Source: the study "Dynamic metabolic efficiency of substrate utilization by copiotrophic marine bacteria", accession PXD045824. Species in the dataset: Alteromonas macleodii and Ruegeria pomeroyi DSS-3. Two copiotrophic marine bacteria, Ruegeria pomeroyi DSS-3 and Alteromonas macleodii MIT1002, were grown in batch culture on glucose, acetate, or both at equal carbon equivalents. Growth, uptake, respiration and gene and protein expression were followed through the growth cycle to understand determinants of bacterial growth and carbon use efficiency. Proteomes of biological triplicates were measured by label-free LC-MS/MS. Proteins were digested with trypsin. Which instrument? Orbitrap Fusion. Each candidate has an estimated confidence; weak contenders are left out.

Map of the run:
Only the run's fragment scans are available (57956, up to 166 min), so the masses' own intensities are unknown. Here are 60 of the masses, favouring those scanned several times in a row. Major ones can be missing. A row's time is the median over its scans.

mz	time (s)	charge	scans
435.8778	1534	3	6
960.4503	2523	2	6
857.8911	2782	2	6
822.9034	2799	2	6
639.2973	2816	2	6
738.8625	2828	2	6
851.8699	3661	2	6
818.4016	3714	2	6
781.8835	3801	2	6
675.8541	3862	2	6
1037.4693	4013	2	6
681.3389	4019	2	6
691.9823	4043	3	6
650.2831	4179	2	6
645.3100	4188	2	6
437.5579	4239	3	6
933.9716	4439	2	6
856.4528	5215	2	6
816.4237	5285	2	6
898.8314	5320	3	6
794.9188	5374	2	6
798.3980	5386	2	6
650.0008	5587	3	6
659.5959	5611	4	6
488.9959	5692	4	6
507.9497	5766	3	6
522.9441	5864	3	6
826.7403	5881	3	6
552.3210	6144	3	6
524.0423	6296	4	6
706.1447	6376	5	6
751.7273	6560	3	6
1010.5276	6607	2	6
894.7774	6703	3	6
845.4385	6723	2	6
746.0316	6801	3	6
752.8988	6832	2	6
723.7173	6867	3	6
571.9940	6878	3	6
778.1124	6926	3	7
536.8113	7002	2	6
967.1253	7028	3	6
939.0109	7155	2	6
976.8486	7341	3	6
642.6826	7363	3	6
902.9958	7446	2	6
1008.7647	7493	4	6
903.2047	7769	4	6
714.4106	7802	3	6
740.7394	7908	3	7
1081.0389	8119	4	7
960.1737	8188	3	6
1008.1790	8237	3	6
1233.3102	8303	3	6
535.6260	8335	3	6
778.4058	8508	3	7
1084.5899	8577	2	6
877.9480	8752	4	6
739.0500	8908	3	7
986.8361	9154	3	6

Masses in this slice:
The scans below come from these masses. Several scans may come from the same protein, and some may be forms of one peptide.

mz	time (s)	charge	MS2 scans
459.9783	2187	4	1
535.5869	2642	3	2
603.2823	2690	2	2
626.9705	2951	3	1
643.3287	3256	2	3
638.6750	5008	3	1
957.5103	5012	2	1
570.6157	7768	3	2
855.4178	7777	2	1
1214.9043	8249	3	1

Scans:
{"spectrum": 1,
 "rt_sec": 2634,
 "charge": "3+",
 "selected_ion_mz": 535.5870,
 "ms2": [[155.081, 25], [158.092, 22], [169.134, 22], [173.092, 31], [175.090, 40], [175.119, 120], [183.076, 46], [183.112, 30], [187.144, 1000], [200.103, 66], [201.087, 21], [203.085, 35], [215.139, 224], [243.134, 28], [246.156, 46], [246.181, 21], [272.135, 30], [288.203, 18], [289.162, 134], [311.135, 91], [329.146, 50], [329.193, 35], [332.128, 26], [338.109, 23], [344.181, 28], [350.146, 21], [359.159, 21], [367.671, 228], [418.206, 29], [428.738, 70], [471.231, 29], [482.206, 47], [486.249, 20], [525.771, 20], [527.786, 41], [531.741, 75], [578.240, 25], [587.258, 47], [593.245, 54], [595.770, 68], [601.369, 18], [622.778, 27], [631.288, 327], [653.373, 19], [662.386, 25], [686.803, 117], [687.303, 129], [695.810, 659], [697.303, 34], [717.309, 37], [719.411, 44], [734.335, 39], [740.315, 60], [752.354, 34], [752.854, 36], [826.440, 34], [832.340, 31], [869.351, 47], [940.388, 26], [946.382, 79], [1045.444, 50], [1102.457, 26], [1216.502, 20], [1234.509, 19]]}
Annotated peaks:
175.12: y1 +R
289.16: y2 +N
418.21: y3 +E
734.34: y5 +C[Carbamidomethyl]R
367.67: y5++
482.21: y7++ +ND
531.74: y8++ +V
595.77: y9++ +Q
631.29: y10++ +A
695.81: y11++ +E
752.35: y12++ +L
215.14: b2 +TL
344.18: b3 +E
158.09: y1-NH3
272.14: y2-NH3
717.31: y5-NH3
359.16: y5-NH3++
832.34: y6-NH3
946.38: y7-NH3
1045.44: y8-NH3
587.26: y9-NH3++
622.78: y10-NH3++
686.80: y11-H2O++
687.30: y11-NH3++
187.14: a2
173.09: internal EA-CO
183.08: internal EA-H2O
200.10: internal AQ
201.09: internal EA
243.13: internal LE
311.14: internal EAQ-H2O
329.15: internal EAQ
752.85: y12++ isotope
Leading candidate: TLEAQVNDC[Carbamidomethyl]RENR (0.99)
Probable co-eluting peptide: MAEFGSC[Carbamidomethyl]NR/2 at m/z 536.22, with b2 203.09, b3 332.13, y5 593.25, y6 740.32, y7 869.35, y8 940.39

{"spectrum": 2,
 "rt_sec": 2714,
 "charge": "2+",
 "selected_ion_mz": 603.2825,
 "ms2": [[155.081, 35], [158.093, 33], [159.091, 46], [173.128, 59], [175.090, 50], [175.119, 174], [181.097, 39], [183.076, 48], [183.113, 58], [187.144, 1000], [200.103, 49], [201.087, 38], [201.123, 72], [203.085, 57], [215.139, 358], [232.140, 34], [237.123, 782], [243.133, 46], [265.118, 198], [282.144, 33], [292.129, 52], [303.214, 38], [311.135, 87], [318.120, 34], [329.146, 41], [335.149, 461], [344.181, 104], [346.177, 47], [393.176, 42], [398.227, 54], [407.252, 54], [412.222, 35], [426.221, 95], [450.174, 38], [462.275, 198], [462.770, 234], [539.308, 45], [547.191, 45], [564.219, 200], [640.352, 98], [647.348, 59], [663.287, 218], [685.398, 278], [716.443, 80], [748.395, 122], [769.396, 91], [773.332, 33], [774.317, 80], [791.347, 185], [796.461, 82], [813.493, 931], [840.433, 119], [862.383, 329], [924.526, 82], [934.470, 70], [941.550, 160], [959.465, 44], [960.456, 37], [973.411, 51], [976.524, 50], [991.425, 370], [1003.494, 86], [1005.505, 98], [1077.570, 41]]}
Relative to scan 1, the neutral mass is about 399.19 Da lighter. The peaks in common include that scan's b2, b3 and y1. Moved by the same mass: that scan's y5 to 335.15 (y2 here).
Annotated peaks:
175.12: y1 +R
335.15: y2 +C[Carbamidomethyl]
450.17: y3 +D
564.22: y4 +N
663.29: y5 +V
791.35: y6 +Q
862.38: y7 +A
991.43: y8 +E
215.14: b2 +TL
344.18: b3 +E
158.09: y1-NH3
318.12: y2-NH3
547.19: y4-NH3
773.33: y6-H2O
774.32: y6-NH3
973.41: y8-H2O
187.14: a2
183.08: internal EA-H2O
200.10: internal AQ
201.09: internal EA
243.13: internal LE
311.14: internal EAQ-H2O
329.15: internal EAQ
Leading candidate: TLEAQVNDC[Carbamidomethyl]R (0.99)
Probable co-eluting peptide: TYQPSNLVRK/2 at m/z 603.33, with b2 265.12, y2 303.21, b3 393.18, y6 716.44, y7 813.49, y8 941.55

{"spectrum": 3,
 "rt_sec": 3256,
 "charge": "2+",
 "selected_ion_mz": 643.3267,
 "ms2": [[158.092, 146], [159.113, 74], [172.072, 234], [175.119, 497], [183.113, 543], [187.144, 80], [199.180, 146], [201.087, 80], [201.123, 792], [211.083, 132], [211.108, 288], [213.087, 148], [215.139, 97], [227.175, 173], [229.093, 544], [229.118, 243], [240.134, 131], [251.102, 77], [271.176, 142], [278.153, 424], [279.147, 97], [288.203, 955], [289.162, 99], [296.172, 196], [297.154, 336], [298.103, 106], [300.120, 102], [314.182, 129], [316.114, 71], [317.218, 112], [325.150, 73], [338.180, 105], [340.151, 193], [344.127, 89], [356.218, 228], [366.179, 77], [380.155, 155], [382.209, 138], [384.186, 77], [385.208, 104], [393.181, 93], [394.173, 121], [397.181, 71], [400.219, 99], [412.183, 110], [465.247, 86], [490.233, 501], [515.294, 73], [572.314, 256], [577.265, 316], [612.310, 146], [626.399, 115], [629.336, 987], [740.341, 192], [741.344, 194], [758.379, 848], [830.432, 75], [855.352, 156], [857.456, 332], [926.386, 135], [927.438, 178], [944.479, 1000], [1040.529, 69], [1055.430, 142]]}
Annotated peaks:
289.16: y2 +RN
572.31: y5 +PSV
629.34: y6 +G
758.38: y7 +E
944.48: y9 +SV
172.07: b2 +GN
229.09: b3 +G
612.31: y6-NH3
1040.53: y10-NH3
211.08: b3-H2O
325.15: b4-NH3
412.18: b5-NH3
Leading candidate: GNGLSVEGPSVRN (0.98)
Probable co-eluting peptide: EVEADYSPDMK/2 at m/z 642.28, with b2 229.12, y2 278.15, y3 393.18, y4 490.23, y5 577.27, y7 855.35, y8 926.39, y9 1055.43

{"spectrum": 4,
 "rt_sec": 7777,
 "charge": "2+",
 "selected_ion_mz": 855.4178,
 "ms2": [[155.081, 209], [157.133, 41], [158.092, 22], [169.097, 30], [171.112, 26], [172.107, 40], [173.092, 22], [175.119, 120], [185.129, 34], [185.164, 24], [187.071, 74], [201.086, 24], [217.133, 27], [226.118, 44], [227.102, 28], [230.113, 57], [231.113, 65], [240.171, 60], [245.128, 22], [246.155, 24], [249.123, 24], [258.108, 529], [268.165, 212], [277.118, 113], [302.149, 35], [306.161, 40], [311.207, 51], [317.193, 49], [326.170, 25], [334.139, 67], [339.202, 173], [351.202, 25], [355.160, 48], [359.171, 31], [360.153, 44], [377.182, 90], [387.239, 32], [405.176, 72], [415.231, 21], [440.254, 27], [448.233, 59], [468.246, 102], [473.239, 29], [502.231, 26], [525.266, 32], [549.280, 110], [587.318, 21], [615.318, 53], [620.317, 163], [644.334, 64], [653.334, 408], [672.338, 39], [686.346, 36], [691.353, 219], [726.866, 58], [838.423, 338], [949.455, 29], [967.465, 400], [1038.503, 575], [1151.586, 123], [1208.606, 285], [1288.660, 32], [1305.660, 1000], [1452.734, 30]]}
Annotated peaks:
175.12: y1 +R
246.16: y2 +A
317.19: y3 +A
448.23: y4 +M
549.28: y5 +T
620.32: y6 +A
691.35: y7 +A
838.42: y8 +F
967.47: y9 +E
1038.50: y10 +A
1151.59: y11 +L
1208.61: y12 +G
1305.66: y13 +P
653.33: y13++
1452.73: y14 +F
726.87: y14++
258.11: b3 +AGE
405.18: b4 +F
502.23: b5 +P
672.34: b7 +GL
158.09: y1-NH3
949.46: y9-H2O
644.33: y13-H2O++
230.11: a3
377.18: a4
155.08: internal PG
157.13: internal LA-CO
171.11: internal GL
173.09: internal AT
185.13: internal LA
187.07: internal GE
201.09: internal AE
217.13: internal FP-CO
245.13: internal FP
249.12: internal EF-CO
268.17: internal PGL
277.12: internal EF
302.15: internal FPG
334.14: internal GEF
339.20: internal PGLA
415.23: internal FPGL
468.25: internal PGLAE
Leading candidate: AGEFPGLAEFAATMAAR (0.90)

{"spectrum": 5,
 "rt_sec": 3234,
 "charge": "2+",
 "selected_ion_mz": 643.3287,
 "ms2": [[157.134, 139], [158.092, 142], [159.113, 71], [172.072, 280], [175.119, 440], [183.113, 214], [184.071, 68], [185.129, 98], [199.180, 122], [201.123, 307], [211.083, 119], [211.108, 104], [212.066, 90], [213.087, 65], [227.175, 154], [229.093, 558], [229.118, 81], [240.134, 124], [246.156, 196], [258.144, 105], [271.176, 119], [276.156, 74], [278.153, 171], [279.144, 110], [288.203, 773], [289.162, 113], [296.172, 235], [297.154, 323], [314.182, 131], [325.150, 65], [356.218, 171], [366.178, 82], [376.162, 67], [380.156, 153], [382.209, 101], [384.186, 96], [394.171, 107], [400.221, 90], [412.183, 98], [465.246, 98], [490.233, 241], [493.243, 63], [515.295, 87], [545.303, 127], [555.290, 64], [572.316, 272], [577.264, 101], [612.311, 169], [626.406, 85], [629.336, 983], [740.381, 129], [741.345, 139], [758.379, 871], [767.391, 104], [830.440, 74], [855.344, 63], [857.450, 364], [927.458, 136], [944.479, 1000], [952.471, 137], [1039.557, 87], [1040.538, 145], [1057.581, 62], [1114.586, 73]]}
The same precursor as scan 3 and at about the same time. Recurring here: scan 3's b2, b3, y2, y5, y6, y7 and y9.
Annotated peaks:
289.16: y2 +RN
572.32: y5 +PSV
629.34: y6 +G
758.38: y7 +E
857.45: y8 +V
944.48: y9 +S
1114.59: y11 +GL
172.07: b2 +GN
229.09: b3 +G
555.29: y5-NH3
612.31: y6-NH3
927.46: y9-NH3
1039.56: y10-H2O
1040.54: y10-NH3
211.08: b3-H2O
212.07: b3-NH3
325.15: b4-NH3
412.18: b5-NH3
183.11: internal LS-H2O
201.12: internal LS
211.11: internal VE-H2O
229.12: internal VE
240.13: internal GLS-H2O
258.14: internal GLS
Leading candidate: GNGLSVEGPSVRN (0.99)

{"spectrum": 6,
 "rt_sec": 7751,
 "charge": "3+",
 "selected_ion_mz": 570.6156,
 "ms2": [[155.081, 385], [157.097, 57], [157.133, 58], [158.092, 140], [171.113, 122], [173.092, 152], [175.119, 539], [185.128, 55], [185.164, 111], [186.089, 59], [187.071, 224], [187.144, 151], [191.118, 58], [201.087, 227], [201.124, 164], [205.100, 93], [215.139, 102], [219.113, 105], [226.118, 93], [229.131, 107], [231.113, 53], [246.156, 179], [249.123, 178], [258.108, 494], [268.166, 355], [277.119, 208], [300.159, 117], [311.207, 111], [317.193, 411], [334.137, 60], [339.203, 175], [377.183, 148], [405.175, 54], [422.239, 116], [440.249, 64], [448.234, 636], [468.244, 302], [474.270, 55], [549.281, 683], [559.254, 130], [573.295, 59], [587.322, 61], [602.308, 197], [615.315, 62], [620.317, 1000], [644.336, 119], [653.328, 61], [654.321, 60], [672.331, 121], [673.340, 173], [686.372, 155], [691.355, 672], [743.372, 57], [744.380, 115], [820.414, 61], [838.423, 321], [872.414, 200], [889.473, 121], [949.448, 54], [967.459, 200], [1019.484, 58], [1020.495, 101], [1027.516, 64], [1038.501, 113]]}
Same neutral mass as scan 4, at another charge and at about the same time. The peaks in common include scan 4's y4, y5, y6, y7, y8, y9, y10 and y13++.
Annotated peaks:
175.12: y1 +R
246.16: y2 +A
317.19: y3 +A
448.23: y4 +M
549.28: y5 +T
620.32: y6 +A
691.36: y7 +A
838.42: y8 +F
967.46: y9 +E
1038.50: y10 +A
653.33: y13++ +PGL
258.11: b3 +AGE
405.18: b4 +F
559.25: b6 +PG
672.33: b7 +L
743.37: b8 +A
872.41: b9 +E
1019.48: b10 +F
158.09: y1-NH3
229.13: y2-NH3
602.31: y6-H2O
673.34: y7-H2O
820.41: y8-H2O
949.45: y9-H2O
1020.50: y10-H2O
654.32: b7-H2O
377.18: a4
644.34: a7
155.08: internal PG
157.13: internal LA-CO
171.11: internal GL
173.09: internal AT
185.13: internal LA
187.07: internal GE
191.12: internal FA-CO
201.09: internal AE
219.11: internal FA
249.12: internal EF-CO
268.17: internal PGL
277.12: internal EF
334.14: internal GEF
339.20: internal PGLA
468.24: internal PGLAE
615.32: internal PGLAEF
Leading candidate: AGEFPGLAEFAATMAAR (0.90)

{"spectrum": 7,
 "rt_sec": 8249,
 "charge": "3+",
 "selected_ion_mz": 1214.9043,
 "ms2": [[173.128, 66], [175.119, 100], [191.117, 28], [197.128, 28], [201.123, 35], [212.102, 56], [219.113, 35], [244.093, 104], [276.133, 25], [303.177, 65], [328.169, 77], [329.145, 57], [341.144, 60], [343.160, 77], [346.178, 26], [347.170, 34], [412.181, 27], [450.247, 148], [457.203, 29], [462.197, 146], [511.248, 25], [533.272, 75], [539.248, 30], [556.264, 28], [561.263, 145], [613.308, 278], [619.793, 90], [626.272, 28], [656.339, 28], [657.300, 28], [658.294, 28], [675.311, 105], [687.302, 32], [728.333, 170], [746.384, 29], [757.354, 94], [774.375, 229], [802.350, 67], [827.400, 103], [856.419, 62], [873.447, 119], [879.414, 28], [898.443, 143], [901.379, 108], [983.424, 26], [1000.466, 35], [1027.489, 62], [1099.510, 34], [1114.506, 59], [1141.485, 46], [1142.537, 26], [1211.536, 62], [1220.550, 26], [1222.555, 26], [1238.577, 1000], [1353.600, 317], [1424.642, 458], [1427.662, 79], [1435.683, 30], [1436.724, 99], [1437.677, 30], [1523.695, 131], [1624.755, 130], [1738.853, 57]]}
Annotated peaks: no assignments
Leading candidate: unassigned

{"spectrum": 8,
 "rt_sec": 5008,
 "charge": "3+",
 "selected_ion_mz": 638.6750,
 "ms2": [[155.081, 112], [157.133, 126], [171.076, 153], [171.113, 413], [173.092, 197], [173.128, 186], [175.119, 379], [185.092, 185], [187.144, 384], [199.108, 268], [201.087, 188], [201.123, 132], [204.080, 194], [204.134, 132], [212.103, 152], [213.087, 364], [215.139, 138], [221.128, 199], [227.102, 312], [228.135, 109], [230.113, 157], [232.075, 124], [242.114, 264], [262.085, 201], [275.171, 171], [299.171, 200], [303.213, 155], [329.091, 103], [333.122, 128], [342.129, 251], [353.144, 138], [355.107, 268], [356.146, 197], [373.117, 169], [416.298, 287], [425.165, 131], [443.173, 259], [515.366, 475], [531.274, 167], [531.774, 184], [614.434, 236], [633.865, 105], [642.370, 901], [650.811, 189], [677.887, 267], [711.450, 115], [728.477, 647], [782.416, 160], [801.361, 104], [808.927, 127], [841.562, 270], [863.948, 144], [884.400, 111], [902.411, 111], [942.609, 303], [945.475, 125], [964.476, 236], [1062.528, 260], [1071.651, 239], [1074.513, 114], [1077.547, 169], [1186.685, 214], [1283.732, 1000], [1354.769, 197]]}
Annotated peaks:
175.12: y1 +R
303.21: y2 +K
416.30: y3 +L
515.37: y4 +V
614.43: y5 +V
728.48: y6 +N
841.56: y7 +L
942.61: y8 +T
1071.65: y9 +E
1186.69: y10 +D
1283.73: y11 +P
642.37: y11++
1354.77: y12 +A
677.89: y12++
171.11: b2 +AV
299.17: b3 +Q
711.45: y6-NH3
863.95: y15-NH3++
185.09: internal PD-CO
187.14: internal TL-CO
204.08: internal C[Carbamidomethyl]A-CO
212.10: internal QT-H2O
213.09: internal PD
215.14: internal TL
228.14: internal VQ
230.11: internal QT
232.08: internal C[Carbamidomethyl]A
262.09: internal TC[Carbamidomethyl]
333.12: internal TC[Carbamidomethyl]A
342.13: internal PDE
Leading candidate: AVQTC[Carbamidomethyl]APDETLNVVLKR (0.99)
Probable co-eluting peptide: AEEEKDVTVTFPEEYGAEHLAGK/4 at m/z 638.06, with b2 201.09, y2 204.13, y3 275.17, y8 782.42, b7 801.36, b8 902.41, y9 945.48

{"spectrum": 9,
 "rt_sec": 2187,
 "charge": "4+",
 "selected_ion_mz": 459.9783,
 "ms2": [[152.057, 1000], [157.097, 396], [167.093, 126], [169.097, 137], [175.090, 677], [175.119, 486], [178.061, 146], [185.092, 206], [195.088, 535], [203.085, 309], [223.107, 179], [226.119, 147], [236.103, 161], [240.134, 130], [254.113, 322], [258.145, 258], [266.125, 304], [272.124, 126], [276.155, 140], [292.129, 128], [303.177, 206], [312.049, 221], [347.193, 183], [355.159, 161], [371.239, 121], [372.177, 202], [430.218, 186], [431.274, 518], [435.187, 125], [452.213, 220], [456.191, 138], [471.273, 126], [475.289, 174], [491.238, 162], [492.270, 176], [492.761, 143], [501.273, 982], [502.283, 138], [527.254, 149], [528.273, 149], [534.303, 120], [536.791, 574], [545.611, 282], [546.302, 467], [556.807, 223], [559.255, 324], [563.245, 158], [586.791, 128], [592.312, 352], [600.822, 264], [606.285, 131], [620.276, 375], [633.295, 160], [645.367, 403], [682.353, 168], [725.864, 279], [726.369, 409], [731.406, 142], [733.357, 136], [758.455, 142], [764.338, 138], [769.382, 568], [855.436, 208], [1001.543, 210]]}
Annotated peaks:
276.16: y2 +EK
347.19: y3 +A
475.29: y4 +K
1001.54: y9
501.27: y9++
536.79: y10++ +A
600.82: y11++ +Q
682.35: y12++ +Y
725.86: y13++ +S
769.38: y14++ +S
545.61: y15+++ +P
203.09: b2 +MA
258.15: y2-H2O
492.27: y9-H2O++
492.76: y9-NH3++
528.27: y10-NH3++
592.31: y11-NH3++
456.19: b5-H2O
175.09: a2
254.11: internal PSS-H2O
272.12: internal PSS
435.19: internal PSSY
527.25: internal PTRGD
563.25: internal PSSYQ
726.37: y13++ isotope
Leading candidate: MAPSSYQAPTRGDKAEK (0.99)
Probable co-eluting peptide: GHAPQELVDQRK/3 at m/z 459.91, with b2 195.09, b3 266.13, y3 431.27, b5 491.24, y4 546.30, b6 620.28, y5 645.37, y6 758.46

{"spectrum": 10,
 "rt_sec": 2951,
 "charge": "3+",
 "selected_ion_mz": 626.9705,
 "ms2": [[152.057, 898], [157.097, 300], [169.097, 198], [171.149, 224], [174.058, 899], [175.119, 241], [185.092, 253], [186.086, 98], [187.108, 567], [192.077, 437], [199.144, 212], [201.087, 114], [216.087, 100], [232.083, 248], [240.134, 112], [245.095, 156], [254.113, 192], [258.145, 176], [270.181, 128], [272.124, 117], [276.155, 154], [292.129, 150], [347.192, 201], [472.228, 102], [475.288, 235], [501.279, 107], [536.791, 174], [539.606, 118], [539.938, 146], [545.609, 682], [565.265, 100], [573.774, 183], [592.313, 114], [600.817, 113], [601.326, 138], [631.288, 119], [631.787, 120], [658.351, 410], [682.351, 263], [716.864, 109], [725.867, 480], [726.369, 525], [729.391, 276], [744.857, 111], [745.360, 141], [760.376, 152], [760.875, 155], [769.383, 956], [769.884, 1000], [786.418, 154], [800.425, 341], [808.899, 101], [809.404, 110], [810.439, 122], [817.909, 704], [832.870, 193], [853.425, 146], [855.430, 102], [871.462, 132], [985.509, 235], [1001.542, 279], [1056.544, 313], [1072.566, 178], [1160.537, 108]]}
Relative to scan 9, this peptide measures about 42.01 Da heavier. The peaks in common include that scan's y4, y9, y10++, y11++, y12++, y13++, y14++ and y15+++. Moved by the same mass: that scan's b2 to 245.10.
Annotated peaks:
276.16: y2 +EK
347.19: y3 +A
475.29: y4 +K
1001.54: y9
1072.57: y10 +A
536.79: y10++
600.82: y11++ +Q
682.35: y12++ +Y
725.87: y13++ +S
769.38: y14++ +S
817.91: y15++ +P
545.61: y15+++
853.43: y16++ +A
174.06: b1 +[Acetyl]-M
245.10: b2 +A
258.15: y2-H2O
716.86: y13-H2O++
760.38: y14-H2O++
760.88: y14-NH3++
808.90: y15-H2O++
809.40: y15-NH3++
254.11: internal PSS-H2O
272.12: internal PSS
726.37: y13++ isotope
769.88: y14++ isotope
Leading candidate: [Acetyl]-MAPSSYQAPTRGDKAEK (0.99)
Probable co-eluting peptide: VVANAAAPIEGSR/2 at m/z 627.84, with y1 175.12, b2 199.14, b3 270.18, y6 658.35, y7 729.39, y8 800.43, y9 871.46, y10 985.51, y11 1056.54

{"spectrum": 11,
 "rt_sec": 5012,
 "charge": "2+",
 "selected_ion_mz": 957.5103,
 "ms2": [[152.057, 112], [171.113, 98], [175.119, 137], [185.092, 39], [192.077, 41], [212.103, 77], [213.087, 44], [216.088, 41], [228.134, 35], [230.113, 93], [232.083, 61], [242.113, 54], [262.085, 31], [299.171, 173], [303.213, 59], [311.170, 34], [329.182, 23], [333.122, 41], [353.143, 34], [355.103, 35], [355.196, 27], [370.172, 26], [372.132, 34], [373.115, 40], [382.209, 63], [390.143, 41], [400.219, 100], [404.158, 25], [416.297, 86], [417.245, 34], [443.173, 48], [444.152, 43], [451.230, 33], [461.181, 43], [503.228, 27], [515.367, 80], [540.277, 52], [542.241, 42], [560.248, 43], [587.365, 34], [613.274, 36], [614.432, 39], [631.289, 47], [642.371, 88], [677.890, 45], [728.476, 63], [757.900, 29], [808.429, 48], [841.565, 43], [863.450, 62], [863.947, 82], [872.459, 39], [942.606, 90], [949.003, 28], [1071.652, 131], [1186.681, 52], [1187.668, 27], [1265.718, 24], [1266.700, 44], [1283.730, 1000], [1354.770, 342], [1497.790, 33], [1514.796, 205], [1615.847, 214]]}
Same neutral mass as scan 8, in a different charge state and at about the same time. Recurring here: scan 8's y7, y8, y9, y10, y11, y11++, y12 and y12++.
Annotated peaks:
175.12: y1 +R
303.21: y2 +K
416.30: y3 +L
515.37: y4 +V
614.43: y5 +V
728.48: y6 +N
841.57: y7 +L
942.61: y8 +T
1071.65: y9 +E
1186.68: y10 +D
1283.73: y11 +P
642.37: y11++
1354.77: y12 +A
677.89: y12++
1514.80: y13 +C[Carbamidomethyl]
757.90: y13++
1615.85: y14 +T
808.43: y14++
872.46: y15++ +Q
171.11: b2 +AV
299.17: b3 +Q
400.22: b4 +T
560.25: b5 +C[Carbamidomethyl]
631.29: b6 +A
1265.72: y11-H2O
1266.70: y11-NH3
863.45: y15-H2O++
863.95: y15-NH3++
382.21: b4-H2O
542.24: b5-H2O
613.27: b6-H2O
949.00: p-NH3++
185.09: internal PD-CO
212.10: internal QT-H2O
213.09: internal PD
228.13: internal VQ
230.11: internal QT
262.09: internal TC[Carbamidomethyl]
311.17: internal VQT-H2O
329.18: internal VQT
333.12: internal TC[Carbamidomethyl]A
372.13: internal QTC[Carbamidomethyl]-H2O
390.14: internal QTC[Carbamidomethyl]
444.15: internal C[Carbamidomethyl]APD
461.18: internal QTC[Carbamidomethyl]A
Leading candidate: AVQTC[Carbamidomethyl]APDETLNVVLKR (0.99)

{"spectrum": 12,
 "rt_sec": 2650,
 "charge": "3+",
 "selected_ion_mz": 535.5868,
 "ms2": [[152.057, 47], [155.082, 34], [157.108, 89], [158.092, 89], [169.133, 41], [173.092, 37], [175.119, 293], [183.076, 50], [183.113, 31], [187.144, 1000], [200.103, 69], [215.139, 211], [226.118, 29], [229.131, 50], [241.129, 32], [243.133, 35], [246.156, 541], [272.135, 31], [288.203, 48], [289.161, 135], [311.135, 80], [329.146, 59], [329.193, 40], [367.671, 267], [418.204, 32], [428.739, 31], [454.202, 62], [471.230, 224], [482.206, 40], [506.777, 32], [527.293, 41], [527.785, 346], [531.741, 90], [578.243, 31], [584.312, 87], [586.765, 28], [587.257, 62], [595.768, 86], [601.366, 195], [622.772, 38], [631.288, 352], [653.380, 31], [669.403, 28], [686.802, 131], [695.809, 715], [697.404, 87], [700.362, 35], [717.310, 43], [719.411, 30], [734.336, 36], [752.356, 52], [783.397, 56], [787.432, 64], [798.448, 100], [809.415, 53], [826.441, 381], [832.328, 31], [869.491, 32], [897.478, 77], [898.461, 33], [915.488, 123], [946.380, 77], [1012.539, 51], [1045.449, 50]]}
Same precursor as scan 1 and at about the same time. The peaks in common include that scan's y5, y5++, y7++, y8++, y9++, y10++, y11++ and y12++.
Annotated peaks:
175.12: y1 +R
289.16: y2 +N
418.20: y3 +E
734.34: y5 +C[Carbamidomethyl]R
367.67: y5++
482.21: y7++ +ND
531.74: y8++ +V
595.77: y9++ +Q
631.29: y10++ +A
695.81: y11++ +E
752.36: y12++ +L
215.14: b2 +TL
157.11: y1-H2O
158.09: y1-NH3
272.14: y2-NH3
717.31: y5-NH3
946.38: y7-NH3
1045.45: y8-NH3
586.77: y9-H2O++
587.26: y9-NH3++
622.77: y10-NH3++
686.80: y11-H2O++
187.14: a2
200.10: internal AQ
243.13: internal LE
311.14: internal EAQ-H2O
329.15: internal EAQ
Leading candidate: TLEAQVNDC[Carbamidomethyl]RENR (0.99)
Probable co-eluting peptide: RQADLLEAR/2 at m/z 536.30, with y2 246.16, b4 471.23, b5 584.31, y5 601.37, y7 787.43, b7 826.44, b8 897.48, y8 915.49

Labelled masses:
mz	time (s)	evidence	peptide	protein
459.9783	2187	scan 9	MAPSSYQAPTRGDKAEK	CBS domain protein (Q5LLL6)
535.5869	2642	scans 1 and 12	TLEAQVNDC[Carbamidomethyl]RENR	soxA
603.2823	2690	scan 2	TLEAQVNDC[Carbamidomethyl]R	soxA
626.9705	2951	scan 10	[Acetyl]-MAPSSYQAPTRGDKAEK	CBS domain protein (Q5LLL6)
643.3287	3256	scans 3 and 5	GNGLSVEGPSVRN	soxA
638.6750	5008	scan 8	AVQTC[Carbamidomethyl]APDETLNVVLKR	CBS domain protein (Q5LLL6)
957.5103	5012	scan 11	AVQTC[Carbamidomethyl]APDETLNVVLKR	CBS domain protein (Q5LLL6)
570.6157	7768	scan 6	AGEFPGLAEFAATMAAR	glutathione transferase (Q5LU03)
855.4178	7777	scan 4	AGEFPGLAEFAATMAAR	glutathione transferase (Q5LU03)
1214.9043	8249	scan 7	not assigned	-

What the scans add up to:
- Scans 1, 2, 3, 5 and 12: 3 peptides of SoxAX cytochrome complex subunit A (soxA, Q5LUQ7). These scans cover residues 128-140 and 271-283 of its 283 residues.
- Scans 8, 9, 10 and 11: 2 peptides of CBS domain protein (SPOA0034, Q5LLL6). These scans cover residues 1-17 and 111-127 of its 174 residues.